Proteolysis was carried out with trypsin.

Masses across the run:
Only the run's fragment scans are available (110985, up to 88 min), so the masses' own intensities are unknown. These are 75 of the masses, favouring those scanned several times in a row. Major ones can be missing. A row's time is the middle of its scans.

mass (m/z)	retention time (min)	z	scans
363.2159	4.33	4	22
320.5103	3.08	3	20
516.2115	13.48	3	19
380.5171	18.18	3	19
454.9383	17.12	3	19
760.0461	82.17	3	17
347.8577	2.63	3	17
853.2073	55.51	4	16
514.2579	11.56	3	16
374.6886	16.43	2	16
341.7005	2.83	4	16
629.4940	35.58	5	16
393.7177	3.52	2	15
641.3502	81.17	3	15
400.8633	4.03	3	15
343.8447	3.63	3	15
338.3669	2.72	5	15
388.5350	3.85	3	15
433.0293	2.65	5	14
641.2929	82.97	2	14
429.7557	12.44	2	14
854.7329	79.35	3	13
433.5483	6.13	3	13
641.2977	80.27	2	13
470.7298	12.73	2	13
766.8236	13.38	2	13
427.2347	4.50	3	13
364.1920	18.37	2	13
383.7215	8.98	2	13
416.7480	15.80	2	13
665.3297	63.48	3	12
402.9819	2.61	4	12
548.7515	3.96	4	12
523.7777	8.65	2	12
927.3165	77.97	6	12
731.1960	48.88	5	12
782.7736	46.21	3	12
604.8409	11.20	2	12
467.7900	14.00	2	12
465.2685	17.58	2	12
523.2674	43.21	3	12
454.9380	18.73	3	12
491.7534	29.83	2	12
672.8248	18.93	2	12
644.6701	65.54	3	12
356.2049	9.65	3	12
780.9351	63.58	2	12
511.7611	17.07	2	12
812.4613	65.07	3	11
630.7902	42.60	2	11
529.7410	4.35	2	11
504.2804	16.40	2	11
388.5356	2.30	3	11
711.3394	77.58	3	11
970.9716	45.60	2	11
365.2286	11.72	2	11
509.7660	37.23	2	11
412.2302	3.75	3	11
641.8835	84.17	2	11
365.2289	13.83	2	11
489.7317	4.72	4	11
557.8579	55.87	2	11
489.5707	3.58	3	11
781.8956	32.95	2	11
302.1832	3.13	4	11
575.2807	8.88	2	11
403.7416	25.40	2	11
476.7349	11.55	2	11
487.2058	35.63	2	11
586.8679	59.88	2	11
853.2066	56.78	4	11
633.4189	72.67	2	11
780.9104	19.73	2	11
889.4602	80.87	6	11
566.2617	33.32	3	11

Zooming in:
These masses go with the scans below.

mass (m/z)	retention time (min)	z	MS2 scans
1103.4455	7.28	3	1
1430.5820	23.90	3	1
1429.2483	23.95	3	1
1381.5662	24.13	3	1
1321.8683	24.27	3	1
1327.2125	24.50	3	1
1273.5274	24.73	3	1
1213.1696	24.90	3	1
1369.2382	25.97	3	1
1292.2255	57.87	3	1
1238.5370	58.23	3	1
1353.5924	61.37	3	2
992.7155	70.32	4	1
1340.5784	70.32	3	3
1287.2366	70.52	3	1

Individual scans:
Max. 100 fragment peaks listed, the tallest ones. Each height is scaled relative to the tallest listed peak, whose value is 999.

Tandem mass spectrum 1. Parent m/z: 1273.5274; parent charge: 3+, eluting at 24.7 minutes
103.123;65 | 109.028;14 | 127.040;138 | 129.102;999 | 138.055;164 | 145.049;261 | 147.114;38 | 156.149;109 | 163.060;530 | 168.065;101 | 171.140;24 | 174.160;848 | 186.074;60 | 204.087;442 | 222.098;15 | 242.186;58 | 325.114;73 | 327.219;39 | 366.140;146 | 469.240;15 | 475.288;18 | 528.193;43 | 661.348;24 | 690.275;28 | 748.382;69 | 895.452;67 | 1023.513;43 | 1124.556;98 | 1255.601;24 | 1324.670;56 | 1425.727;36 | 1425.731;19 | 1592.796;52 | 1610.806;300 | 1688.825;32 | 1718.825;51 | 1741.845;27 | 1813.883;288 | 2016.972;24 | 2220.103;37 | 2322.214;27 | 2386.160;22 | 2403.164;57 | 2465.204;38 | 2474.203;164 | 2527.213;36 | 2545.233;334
Peaks accounted for:
m/z 129.102: y1-H2O
m/z 138.055: HexNAc fragment oxonium
m/z 147.114: y1
m/z 168.065: HexNAc-2H2O oxonium
m/z 186.074: HexNAc-H2O oxonium
m/z 204.087: HexNAc oxonium
m/z 366.140: HexHexNAc oxonium
m/z 469.240: b5-H2O
m/z 475.288: y4
m/z 528.193: Hex2HexNAc oxonium
m/z 661.348: y6
m/z 748.382: y7
m/z 895.452: y8
m/z 1023.513: y9
m/z 1124.556: y10
m/z 1324.670: y12
m/z 1425.727: y13
m/z 1610.806: Y0
m/z 1813.883: Y1
m/z 2016.972: Y2
Plausible peptides:
1. NATSLTQFSADSLQK, glycosylated (about 2206 Da of glycan, composition uncertain), taking the precursor as the M+2 isotope peak, highly likely

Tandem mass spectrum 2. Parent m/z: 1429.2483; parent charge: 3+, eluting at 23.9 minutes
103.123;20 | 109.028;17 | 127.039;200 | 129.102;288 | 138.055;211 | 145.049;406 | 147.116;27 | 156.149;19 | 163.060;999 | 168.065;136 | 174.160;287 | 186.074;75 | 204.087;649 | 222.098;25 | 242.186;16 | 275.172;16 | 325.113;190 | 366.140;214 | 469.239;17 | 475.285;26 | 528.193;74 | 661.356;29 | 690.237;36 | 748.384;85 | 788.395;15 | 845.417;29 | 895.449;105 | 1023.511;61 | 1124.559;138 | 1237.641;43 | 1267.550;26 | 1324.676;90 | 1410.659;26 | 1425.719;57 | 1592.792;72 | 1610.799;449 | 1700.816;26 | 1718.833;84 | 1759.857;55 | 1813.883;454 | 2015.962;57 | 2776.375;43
Peaks accounted for:
m/z 129.102: y1-H2O
m/z 138.055: HexNAc fragment oxonium
m/z 168.065: HexNAc-2H2O oxonium
m/z 186.074: HexNAc-H2O oxonium
m/z 204.087: HexNAc oxonium
m/z 275.172: y2
m/z 366.140: HexHexNAc oxonium
m/z 469.239: b5-H2O
m/z 475.285: y4
m/z 528.193: Hex2HexNAc oxonium
m/z 661.356: y6
m/z 748.384: y7
m/z 845.417: b8-H2O
m/z 895.449: y8
m/z 1023.511: y9
m/z 1124.559: y10
m/z 1237.641: y11
m/z 1324.676: y12
m/z 1425.719: y13
m/z 1610.799: Y0
m/z 1813.883: Y1
Plausible peptides:
1. NATSLTQFSADSLQK, glycosylated (about 2675 Da of glycan, composition uncertain), highly likely

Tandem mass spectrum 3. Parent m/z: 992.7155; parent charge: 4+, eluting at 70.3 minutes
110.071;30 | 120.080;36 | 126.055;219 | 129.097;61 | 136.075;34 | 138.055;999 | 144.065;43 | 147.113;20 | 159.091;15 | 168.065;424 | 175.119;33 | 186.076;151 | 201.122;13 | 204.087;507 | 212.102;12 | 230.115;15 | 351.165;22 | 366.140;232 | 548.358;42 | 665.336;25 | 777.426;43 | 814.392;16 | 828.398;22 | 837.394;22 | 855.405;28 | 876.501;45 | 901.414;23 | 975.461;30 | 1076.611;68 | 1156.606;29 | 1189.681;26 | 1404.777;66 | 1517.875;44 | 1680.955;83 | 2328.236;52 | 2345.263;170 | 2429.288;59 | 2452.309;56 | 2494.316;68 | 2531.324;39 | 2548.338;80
Peaks accounted for:
m/z 110.071: H immonium
m/z 120.080: F immonium
m/z 136.075: Y immonium
m/z 138.055: HexNAc fragment oxonium
m/z 144.065: HexNAc fragment oxonium
m/z 168.065: HexNAc-2H2O oxonium
m/z 175.119: y1
m/z 186.076: HexNAc-H2O oxonium
m/z 201.122: int LS
m/z 204.087: HexNAc oxonium
m/z 212.102: int QT-H2O
m/z 230.115: int QT
m/z 366.140: HexHexNAc oxonium
m/z 548.358: y4
m/z 665.336: b6
m/z 777.426: y6
m/z 828.398: b7
m/z 876.501: y7
m/z 1076.611: y9
m/z 1189.681: y10
m/z 1404.777: y12
m/z 1517.875: y13
m/z 1680.955: y14
m/z 2345.263: Y0
m/z 2548.338: Y1
Plausible peptides:
1. N[+1622.5816]QTHAIYINTLSLVNDFIIR, highly likely

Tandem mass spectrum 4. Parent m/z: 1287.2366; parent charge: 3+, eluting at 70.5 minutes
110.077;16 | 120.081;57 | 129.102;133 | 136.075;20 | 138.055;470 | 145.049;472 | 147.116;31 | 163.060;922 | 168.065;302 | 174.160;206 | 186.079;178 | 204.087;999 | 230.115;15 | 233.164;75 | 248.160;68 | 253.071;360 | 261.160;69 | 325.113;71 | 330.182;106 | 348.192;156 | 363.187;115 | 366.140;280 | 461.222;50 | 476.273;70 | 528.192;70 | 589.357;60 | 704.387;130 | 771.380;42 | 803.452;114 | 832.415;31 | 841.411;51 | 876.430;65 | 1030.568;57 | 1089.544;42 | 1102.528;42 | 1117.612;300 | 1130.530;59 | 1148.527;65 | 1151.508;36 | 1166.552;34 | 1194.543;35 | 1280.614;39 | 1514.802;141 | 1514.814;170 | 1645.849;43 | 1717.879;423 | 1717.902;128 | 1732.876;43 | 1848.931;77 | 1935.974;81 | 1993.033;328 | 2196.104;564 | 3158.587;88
Peaks accounted for:
m/z 120.081: F immonium
m/z 129.102: y1-H2O
m/z 138.055: HexNAc fragment oxonium
m/z 168.065: HexNAc-2H2O oxonium
m/z 186.079: HexNAc-H2O oxonium
m/z 204.087: HexNAc oxonium
m/z 233.164: a2
m/z 248.160: y2
m/z 261.160: b2
m/z 330.182: b3-H2O
m/z 348.192: b3
m/z 363.187: y3
m/z 366.140: HexHexNAc oxonium
m/z 461.222: b4-H2O
m/z 476.273: y4
m/z 528.192: Hex2HexNAc oxonium
m/z 589.357: y5
m/z 704.387: y6
m/z 803.452: y7
m/z 876.430: b8
m/z 1117.612: y10
m/z 1514.802: y14
m/z 1645.849: y15
m/z 1732.876: y16
m/z 1993.033: Y0
m/z 2196.104: Y1
Plausible peptides:
1. FISMPSNVSNIVDLLDTK plus an N-glycan near 1867 Da; its composition is open, highly likely

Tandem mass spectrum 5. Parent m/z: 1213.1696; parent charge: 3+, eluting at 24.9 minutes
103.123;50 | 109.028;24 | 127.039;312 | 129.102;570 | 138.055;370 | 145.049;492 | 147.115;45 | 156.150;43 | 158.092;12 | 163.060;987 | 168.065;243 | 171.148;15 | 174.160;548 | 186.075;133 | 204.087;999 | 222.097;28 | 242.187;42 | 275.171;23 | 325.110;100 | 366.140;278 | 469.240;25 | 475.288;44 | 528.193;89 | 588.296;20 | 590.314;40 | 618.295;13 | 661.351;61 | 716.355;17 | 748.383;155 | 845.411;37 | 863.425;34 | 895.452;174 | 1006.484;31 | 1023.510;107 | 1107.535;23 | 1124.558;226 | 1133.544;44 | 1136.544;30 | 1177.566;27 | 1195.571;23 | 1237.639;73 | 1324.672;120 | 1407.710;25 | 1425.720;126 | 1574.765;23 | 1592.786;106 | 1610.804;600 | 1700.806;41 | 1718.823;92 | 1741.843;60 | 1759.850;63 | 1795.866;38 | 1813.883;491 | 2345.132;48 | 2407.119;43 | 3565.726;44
Peaks accounted for:
m/z 129.102: y1-H2O
m/z 138.055: HexNAc fragment oxonium
m/z 147.115: y1
m/z 158.092: a2
m/z 168.065: HexNAc-2H2O oxonium
m/z 186.075: HexNAc-H2O oxonium
m/z 204.087: HexNAc oxonium
m/z 275.171: y2
m/z 366.140: HexHexNAc oxonium
m/z 469.240: b5-H2O
m/z 475.288: y4
m/z 528.193: Hex2HexNAc oxonium
m/z 588.296: b6
m/z 590.314: y5
m/z 661.351: y6
m/z 716.355: b7
m/z 748.383: y7
m/z 845.411: b8-H2O
m/z 863.425: b8
m/z 895.452: y8
m/z 1006.484: y9-NH3
m/z 1023.510: y9
m/z 1107.535: y10-NH3
m/z 1124.558: y10
m/z 1237.639: y11
m/z 1324.672: y12
m/z 1407.710: y13-H2O
m/z 1425.720: y13
m/z 1610.804: Y0
m/z 1813.883: Y1
Plausible peptides:
1. N[+2026.6870]ATSLTQFSADSLQK, highly likely

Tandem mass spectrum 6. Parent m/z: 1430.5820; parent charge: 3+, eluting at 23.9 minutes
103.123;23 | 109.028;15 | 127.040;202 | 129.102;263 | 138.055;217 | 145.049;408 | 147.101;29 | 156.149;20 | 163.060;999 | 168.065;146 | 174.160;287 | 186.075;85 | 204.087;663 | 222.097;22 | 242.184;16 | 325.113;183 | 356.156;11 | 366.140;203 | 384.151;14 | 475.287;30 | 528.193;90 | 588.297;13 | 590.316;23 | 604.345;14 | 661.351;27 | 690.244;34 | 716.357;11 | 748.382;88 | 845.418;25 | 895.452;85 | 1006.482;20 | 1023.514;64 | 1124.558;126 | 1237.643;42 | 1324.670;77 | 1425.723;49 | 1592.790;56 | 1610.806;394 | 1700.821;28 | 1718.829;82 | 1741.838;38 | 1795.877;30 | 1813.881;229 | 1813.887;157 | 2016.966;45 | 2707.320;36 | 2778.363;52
Peaks accounted for:
m/z 129.102: y1-H2O
m/z 138.055: HexNAc fragment oxonium
m/z 168.065: HexNAc-2H2O oxonium
m/z 186.075: HexNAc-H2O oxonium
m/z 204.087: HexNAc oxonium
m/z 356.156: b4-H2O
m/z 366.140: HexHexNAc oxonium
m/z 475.287: y4
m/z 528.193: Hex2HexNAc oxonium
m/z 588.297: b6
m/z 590.316: y5
m/z 661.351: y6
m/z 716.357: b7
m/z 748.382: y7
m/z 845.418: b8-H2O
m/z 895.452: y8
m/z 1006.482: y9-NH3
m/z 1023.514: y9
m/z 1124.558: y10
m/z 1237.643: y11
m/z 1324.670: y12
m/z 1425.723: y13
m/z 1610.806: Y0
m/z 1813.881: Y1
m/z 2016.966: Y2
Plausible peptides:
1. N[+2676.9517]ATSLTQFSADSLQK selected as M+2, highly likely

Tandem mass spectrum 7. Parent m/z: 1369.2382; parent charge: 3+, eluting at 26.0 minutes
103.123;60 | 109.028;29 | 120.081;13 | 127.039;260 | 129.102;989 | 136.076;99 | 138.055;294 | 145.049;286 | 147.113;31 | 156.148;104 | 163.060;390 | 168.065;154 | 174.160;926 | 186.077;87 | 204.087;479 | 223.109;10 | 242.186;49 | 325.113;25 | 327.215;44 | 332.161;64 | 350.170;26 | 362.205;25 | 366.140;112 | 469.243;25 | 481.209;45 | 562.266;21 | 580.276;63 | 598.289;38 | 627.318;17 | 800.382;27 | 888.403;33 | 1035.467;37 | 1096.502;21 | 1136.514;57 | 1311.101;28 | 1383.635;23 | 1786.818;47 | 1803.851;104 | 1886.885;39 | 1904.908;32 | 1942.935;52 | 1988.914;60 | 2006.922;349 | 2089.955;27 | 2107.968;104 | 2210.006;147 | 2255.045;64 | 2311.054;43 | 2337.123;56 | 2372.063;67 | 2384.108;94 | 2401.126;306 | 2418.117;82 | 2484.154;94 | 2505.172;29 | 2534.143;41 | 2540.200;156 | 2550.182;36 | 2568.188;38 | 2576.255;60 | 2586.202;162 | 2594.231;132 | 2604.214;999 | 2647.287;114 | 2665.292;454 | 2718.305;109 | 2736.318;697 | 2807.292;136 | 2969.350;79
Peaks accounted for:
m/z 120.081: F immonium
m/z 129.102: y1-H2O
m/z 136.076: Y immonium
m/z 138.055: HexNAc fragment oxonium
m/z 147.113: y1
m/z 168.065: HexNAc-2H2O oxonium
m/z 186.077: HexNAc-H2O oxonium
m/z 204.087: HexNAc oxonium
m/z 332.161: b3-H2O
m/z 350.170: b3
m/z 362.205: y4
m/z 366.140: HexHexNAc oxonium
m/z 580.276: b5-H2O
m/z 598.289: b5
m/z 627.318: y6
m/z 888.403: y8
m/z 1035.467: y9
m/z 1136.514: y10
m/z 1786.818: y17-NH3
m/z 1803.851: y17
m/z 1886.885: y18-H2O
m/z 1904.908: y18
m/z 2255.045: b21
m/z 2401.126: Y0
m/z 2604.214: Y1
m/z 2807.292: Y2
m/z 2969.350: Y3
Plausible peptides:
1. VSYFTPGSAQN[+1702.5813]LTFM[+15.9949]NHQGGTK selected as M+2, highly likely

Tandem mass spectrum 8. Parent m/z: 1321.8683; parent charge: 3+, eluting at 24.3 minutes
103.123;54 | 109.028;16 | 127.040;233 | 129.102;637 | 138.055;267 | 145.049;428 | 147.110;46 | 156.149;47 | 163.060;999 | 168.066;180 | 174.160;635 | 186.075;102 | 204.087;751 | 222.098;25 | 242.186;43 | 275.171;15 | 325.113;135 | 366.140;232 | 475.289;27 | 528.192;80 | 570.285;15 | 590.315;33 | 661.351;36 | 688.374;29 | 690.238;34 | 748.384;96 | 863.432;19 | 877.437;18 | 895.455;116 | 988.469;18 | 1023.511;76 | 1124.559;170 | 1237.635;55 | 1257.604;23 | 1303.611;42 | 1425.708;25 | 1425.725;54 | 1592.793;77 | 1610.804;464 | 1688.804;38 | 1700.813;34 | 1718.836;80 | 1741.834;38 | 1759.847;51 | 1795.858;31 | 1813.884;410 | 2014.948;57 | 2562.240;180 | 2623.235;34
Peaks accounted for:
m/z 129.102: y1-H2O
m/z 138.055: HexNAc fragment oxonium
m/z 147.110: y1
m/z 168.066: HexNAc-2H2O oxonium
m/z 186.075: HexNAc-H2O oxonium
m/z 204.087: HexNAc oxonium
m/z 275.171: y2
m/z 366.140: HexHexNAc oxonium
m/z 475.289: y4
m/z 528.192: Hex2HexNAc oxonium
m/z 570.285: b6-H2O
m/z 590.315: y5
m/z 661.351: y6
m/z 748.384: y7
m/z 863.432: b8
m/z 877.437: y8-H2O
m/z 895.455: y8
m/z 1023.511: y9
m/z 1124.559: y10
m/z 1237.635: y11
m/z 1425.725: y13
m/z 1610.804: Y0
m/z 1813.884: Y1
Plausible peptides:
1. N[+2350.7926]ATSLTQFSADSLQK selected as M+2, highly likely

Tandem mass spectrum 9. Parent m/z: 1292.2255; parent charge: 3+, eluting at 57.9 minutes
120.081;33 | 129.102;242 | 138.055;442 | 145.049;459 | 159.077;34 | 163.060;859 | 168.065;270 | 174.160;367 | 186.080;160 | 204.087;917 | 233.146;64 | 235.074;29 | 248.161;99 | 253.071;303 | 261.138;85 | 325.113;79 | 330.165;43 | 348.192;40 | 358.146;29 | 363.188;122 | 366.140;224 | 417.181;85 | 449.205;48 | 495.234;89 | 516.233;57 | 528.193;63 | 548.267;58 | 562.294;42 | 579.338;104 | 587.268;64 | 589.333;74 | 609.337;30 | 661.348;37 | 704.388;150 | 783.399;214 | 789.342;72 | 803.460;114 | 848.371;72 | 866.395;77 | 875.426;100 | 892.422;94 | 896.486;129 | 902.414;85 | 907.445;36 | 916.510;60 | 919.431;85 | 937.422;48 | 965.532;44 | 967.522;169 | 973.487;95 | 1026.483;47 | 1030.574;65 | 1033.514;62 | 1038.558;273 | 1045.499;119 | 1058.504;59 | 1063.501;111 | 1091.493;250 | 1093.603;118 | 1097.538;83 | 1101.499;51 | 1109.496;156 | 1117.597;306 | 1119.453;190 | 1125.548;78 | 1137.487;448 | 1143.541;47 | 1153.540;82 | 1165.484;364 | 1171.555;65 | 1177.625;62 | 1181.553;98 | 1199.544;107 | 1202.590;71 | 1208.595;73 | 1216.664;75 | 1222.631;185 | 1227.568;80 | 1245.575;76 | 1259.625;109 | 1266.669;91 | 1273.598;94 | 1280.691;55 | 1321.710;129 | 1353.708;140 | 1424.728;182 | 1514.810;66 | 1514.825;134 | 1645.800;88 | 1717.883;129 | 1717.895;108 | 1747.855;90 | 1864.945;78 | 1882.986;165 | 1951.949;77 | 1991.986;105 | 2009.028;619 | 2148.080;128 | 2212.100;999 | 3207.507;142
Peaks accounted for:
m/z 120.081: F immonium
m/z 129.102: y1-H2O
m/z 138.055: HexNAc fragment oxonium
m/z 168.065: HexNAc-2H2O oxonium
m/z 204.087: HexNAc oxonium
m/z 248.161: y2
m/z 330.165: int LDT
m/z 348.192: b3
m/z 363.188: y3
m/z 366.140: HexHexNAc oxonium
m/z 495.234: b4
m/z 528.193: Hex2HexNAc oxonium
m/z 704.388: y6
m/z 803.460: y7
m/z 892.422: b8
m/z 1030.574: y9
m/z 1117.597: y10
m/z 1216.664: y11
m/z 1514.810: y14
m/z 2009.028: Y0
m/z 2212.100: Y1
Plausible peptides:
1. FISM[+15.9949]PSN[+1864.6342]VSNIVDLLDTK selected as M+1, highly likely

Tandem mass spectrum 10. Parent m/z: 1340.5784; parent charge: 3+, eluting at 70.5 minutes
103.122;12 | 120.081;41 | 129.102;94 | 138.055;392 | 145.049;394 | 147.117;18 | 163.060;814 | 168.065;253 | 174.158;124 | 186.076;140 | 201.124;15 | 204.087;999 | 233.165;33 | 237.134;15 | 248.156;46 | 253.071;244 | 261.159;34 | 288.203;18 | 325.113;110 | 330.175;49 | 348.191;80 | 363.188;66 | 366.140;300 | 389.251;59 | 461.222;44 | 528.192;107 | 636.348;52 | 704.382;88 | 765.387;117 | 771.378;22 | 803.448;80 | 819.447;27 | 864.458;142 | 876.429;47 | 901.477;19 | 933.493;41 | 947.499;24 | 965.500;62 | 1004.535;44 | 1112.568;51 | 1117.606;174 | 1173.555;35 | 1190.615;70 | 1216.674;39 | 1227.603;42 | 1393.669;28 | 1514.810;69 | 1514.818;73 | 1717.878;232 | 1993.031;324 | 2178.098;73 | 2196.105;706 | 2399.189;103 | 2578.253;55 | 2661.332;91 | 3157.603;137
Peaks accounted for:
m/z 120.081: F immonium
m/z 129.102: y1-H2O
m/z 138.055: HexNAc fragment oxonium
m/z 168.065: HexNAc-2H2O oxonium
m/z 186.076: HexNAc-H2O oxonium
m/z 201.124: int IS
m/z 204.087: HexNAc oxonium
m/z 233.165: a2
m/z 248.156: y2
m/z 261.159: b2
m/z 348.191: b3
m/z 363.188: y3
m/z 366.140: HexHexNAc oxonium
m/z 461.222: b4-H2O
m/z 528.192: Hex2HexNAc oxonium
m/z 704.382: y6
m/z 803.448: y7
m/z 876.429: b8
m/z 1117.606: y10
m/z 1173.555: b11-NH3
m/z 1216.674: y11
m/z 1514.810: y14
m/z 1993.031: Y0
m/z 2196.105: Y1
m/z 2399.189: Y2
Plausible peptides:
1. FISMPSN[+2026.6870]VSNIVDLLDTK, highly likely

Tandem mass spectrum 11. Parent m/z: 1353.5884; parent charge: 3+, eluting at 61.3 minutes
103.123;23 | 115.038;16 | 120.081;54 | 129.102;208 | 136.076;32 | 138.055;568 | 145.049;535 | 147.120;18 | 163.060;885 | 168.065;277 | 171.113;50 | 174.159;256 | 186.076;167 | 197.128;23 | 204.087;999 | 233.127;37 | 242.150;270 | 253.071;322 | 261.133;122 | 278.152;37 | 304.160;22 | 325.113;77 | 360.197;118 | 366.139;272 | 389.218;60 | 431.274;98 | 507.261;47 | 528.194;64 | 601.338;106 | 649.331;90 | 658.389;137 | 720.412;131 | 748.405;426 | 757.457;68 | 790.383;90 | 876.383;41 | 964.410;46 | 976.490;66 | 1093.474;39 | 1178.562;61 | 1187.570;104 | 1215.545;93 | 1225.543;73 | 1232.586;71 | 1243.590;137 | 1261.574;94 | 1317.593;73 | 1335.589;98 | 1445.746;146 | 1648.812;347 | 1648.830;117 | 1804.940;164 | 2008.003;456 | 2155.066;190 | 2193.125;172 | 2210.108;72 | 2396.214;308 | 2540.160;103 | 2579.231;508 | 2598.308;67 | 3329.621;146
Peaks accounted for:
m/z 120.081: F immonium
m/z 129.102: y1-H2O
m/z 136.076: Y immonium
m/z 138.055: HexNAc fragment oxonium
m/z 168.065: HexNAc-2H2O oxonium
m/z 171.113: b2
m/z 186.076: HexNAc-H2O oxonium
m/z 197.128: int VP
m/z 204.087: HexNAc oxonium
m/z 242.150: b3
m/z 366.139: HexHexNAc oxonium
m/z 389.218: b4
m/z 507.261: int FPYV
m/z 528.194: Hex2HexNAc oxonium
m/z 649.331: b6
m/z 658.389: y6
m/z 720.412: a7
m/z 748.405: b7
m/z 757.457: y7
m/z 976.490: y17++
m/z 1445.746: y13
m/z 1804.940: y16
m/z 2193.125: Y0
m/z 2396.214: Y1
Plausible peptides:
1. GIAFPYVPDN[+1864.6342]NTFVNLGLNK selected as M+1, highly likely

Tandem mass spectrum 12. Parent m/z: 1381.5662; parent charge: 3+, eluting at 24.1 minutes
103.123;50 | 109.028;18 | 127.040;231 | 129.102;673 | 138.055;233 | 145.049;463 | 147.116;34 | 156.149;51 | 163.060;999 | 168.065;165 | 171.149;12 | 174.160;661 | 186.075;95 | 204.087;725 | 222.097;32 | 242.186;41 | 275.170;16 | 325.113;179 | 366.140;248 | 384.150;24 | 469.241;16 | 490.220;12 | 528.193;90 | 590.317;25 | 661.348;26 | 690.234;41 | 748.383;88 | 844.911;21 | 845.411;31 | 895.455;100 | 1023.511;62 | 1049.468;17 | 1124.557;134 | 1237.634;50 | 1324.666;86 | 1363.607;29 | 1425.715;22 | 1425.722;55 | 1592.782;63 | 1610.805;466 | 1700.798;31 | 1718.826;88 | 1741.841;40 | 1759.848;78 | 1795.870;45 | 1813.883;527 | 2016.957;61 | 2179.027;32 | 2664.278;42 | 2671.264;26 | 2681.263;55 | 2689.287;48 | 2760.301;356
Peaks accounted for:
m/z 129.102: y1-H2O
m/z 138.055: HexNAc fragment oxonium
m/z 147.116: y1
m/z 168.065: HexNAc-2H2O oxonium
m/z 186.075: HexNAc-H2O oxonium
m/z 204.087: HexNAc oxonium
m/z 275.170: y2
m/z 366.140: HexHexNAc oxonium
m/z 469.241: b5-H2O
m/z 528.193: Hex2HexNAc oxonium
m/z 590.317: y5
m/z 661.348: y6
m/z 748.383: y7
m/z 845.411: b8-H2O
m/z 895.455: y8
m/z 1023.511: y9
m/z 1124.557: y10
m/z 1237.634: y11
m/z 1324.666: y12
m/z 1425.722: y13
m/z 1610.805: Y0
m/z 1813.883: Y1
m/z 2016.957: Y2
m/z 2179.027: Y3
Plausible peptides:
1. NATSLTQFSADSLQK carrying about 2530 Da of N-glycan of unsettled composition, taking the precursor as the M+2 isotope peak, highly likely

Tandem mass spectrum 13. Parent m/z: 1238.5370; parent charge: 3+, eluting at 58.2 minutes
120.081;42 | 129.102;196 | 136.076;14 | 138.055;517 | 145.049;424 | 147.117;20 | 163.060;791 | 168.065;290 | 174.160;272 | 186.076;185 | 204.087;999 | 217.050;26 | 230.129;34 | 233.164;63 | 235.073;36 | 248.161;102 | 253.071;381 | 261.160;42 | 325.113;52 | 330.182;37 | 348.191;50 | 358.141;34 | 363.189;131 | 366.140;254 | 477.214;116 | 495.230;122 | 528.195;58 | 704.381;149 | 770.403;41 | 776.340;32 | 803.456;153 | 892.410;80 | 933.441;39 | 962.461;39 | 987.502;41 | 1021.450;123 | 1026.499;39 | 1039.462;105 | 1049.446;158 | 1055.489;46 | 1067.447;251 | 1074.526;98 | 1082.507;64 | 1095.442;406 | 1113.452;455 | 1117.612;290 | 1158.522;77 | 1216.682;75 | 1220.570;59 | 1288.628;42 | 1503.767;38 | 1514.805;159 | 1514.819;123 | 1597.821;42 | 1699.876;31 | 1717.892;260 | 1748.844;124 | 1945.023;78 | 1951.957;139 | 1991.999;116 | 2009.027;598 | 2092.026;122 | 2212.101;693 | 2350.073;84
Peaks accounted for:
m/z 120.081: F immonium
m/z 129.102: y1-H2O
m/z 138.055: HexNAc fragment oxonium
m/z 168.065: HexNAc-2H2O oxonium
m/z 186.076: HexNAc-H2O oxonium
m/z 204.087: HexNAc oxonium
m/z 230.129: y4-NH3++
m/z 233.164: a2
m/z 235.073: int SM[+15.9949]
m/z 248.161: y2
m/z 261.160: b2
m/z 330.182: b3-H2O
m/z 348.191: b3
m/z 363.189: y3
m/z 366.140: HexHexNAc oxonium
m/z 477.214: b4-H2O
m/z 495.230: b4
m/z 528.195: Hex2HexNAc oxonium
m/z 704.381: y6
m/z 776.340: b7-NH3
m/z 803.456: y7
m/z 892.410: b8
m/z 1117.612: y10
m/z 1216.682: y11
m/z 1288.628: b12-NH3
m/z 1514.805: y14
m/z 2009.027: Y0
m/z 2212.101: Y1
Plausible peptides:
1. FISM[+15.9949]PSN[+1702.5813]VSNIVDLLDTK selected as M+2, highly likely

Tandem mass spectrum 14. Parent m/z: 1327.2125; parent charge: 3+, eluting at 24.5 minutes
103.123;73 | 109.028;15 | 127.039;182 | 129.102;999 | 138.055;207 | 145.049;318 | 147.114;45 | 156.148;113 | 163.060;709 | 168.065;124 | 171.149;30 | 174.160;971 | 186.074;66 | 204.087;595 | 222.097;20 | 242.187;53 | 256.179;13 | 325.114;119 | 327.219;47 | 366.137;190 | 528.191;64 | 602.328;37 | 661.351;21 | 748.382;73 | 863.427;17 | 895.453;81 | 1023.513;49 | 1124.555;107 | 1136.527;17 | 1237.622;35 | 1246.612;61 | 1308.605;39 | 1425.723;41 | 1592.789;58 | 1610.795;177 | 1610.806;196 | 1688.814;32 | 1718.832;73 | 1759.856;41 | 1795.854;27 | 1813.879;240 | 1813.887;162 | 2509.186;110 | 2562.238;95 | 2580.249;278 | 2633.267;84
Peaks accounted for:
m/z 129.102: y1-H2O
m/z 138.055: HexNAc fragment oxonium
m/z 147.114: y1
m/z 168.065: HexNAc-2H2O oxonium
m/z 186.074: HexNAc-H2O oxonium
m/z 204.087: HexNAc oxonium
m/z 366.137: HexHexNAc oxonium
m/z 528.191: Hex2HexNAc oxonium
m/z 661.351: y6
m/z 748.382: y7
m/z 863.427: b8
m/z 895.453: y8
m/z 1023.513: y9
m/z 1124.555: y10
m/z 1136.527: b11
m/z 1425.723: y13
m/z 1610.806: Y0
m/z 1813.879: Y1
Plausible peptides:
1. NATSLTQFSADSLQK with an N-glycan of about 2368 Da, composition not settled, taking the precursor as the M+1 isotope peak, highly likely

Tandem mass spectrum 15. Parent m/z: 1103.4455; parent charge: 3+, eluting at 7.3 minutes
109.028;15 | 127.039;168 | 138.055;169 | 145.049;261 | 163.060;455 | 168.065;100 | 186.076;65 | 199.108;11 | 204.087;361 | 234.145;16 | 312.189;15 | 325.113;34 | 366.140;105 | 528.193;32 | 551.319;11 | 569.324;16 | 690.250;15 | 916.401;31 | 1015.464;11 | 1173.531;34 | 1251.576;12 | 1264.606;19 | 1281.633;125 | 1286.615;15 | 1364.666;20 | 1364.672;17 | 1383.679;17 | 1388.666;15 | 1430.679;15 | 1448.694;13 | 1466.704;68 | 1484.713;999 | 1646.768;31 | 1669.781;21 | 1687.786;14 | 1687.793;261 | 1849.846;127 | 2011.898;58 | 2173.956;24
Peaks accounted for:
m/z 138.055: HexNAc fragment oxonium
m/z 168.065: HexNAc-2H2O oxonium
m/z 186.076: HexNAc-H2O oxonium
m/z 199.108: b2
m/z 204.087: HexNAc oxonium
m/z 234.145: y2
m/z 312.189: b3
m/z 366.140: HexHexNAc oxonium
m/z 528.193: Hex2HexNAc oxonium
m/z 551.319: b6-H2O
m/z 569.324: b6
m/z 1281.633: Y0
m/z 1484.713: Y1
m/z 1687.793: Y2
m/z 1849.846: Y3
m/z 2011.898: Y4
m/z 2173.956: Y5
Plausible peptides:
1. TPIGTVSYN[+2026.6870]DSK, highly likely

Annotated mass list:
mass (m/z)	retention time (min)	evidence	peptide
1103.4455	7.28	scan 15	TPIGTVSYN[+2026.6870]DSK
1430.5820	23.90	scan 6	N[+2676.9517]ATSLTQFSADSLQK selected as M+2
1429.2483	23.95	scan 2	NATSLTQFSADSLQK, glycosylated (about 2675 Da of glycan, composition uncertain)
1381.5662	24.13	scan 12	NATSLTQFSADSLQK with an N-glycan of about 2530 Da, composition not settled, taking the precursor as the M+2 isotope peak
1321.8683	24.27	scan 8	N[+2350.7926]ATSLTQFSADSLQK selected as M+2
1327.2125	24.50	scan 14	NATSLTQFSADSLQK plus an N-glycan near 2368 Da; its composition is open, taking the precursor as the M+1 isotope peak
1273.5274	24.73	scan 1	NATSLTQFSADSLQK carrying about 2206 Da of N-glycan of unsettled composition, taking the precursor as the M+2 isotope peak
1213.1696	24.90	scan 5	N[+2026.6870]ATSLTQFSADSLQK
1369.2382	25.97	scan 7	VSYFTPGSAQN[+1702.5813]LTFM[+15.9949]NHQGGTK selected as M+2
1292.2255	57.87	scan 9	FISM[+15.9949]PSN[+1864.6342]VSNIVDLLDTK selected as M+1
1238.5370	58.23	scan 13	FISM[+15.9949]PSN[+1702.5813]VSNIVDLLDTK selected as M+2
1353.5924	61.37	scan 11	GIAFPYVPDN[+1864.6342]NTFVNLGLNK selected as M+1
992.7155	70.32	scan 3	N[+1622.5816]QTHAIYINTLSLVNDFIIR
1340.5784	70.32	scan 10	FISMPSN[+2026.6870]VSNIVDLLDTK
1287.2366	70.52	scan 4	FISMPSNVSNIVDLLDTK, glycosylated (about 1867 Da of glycan, composition uncertain)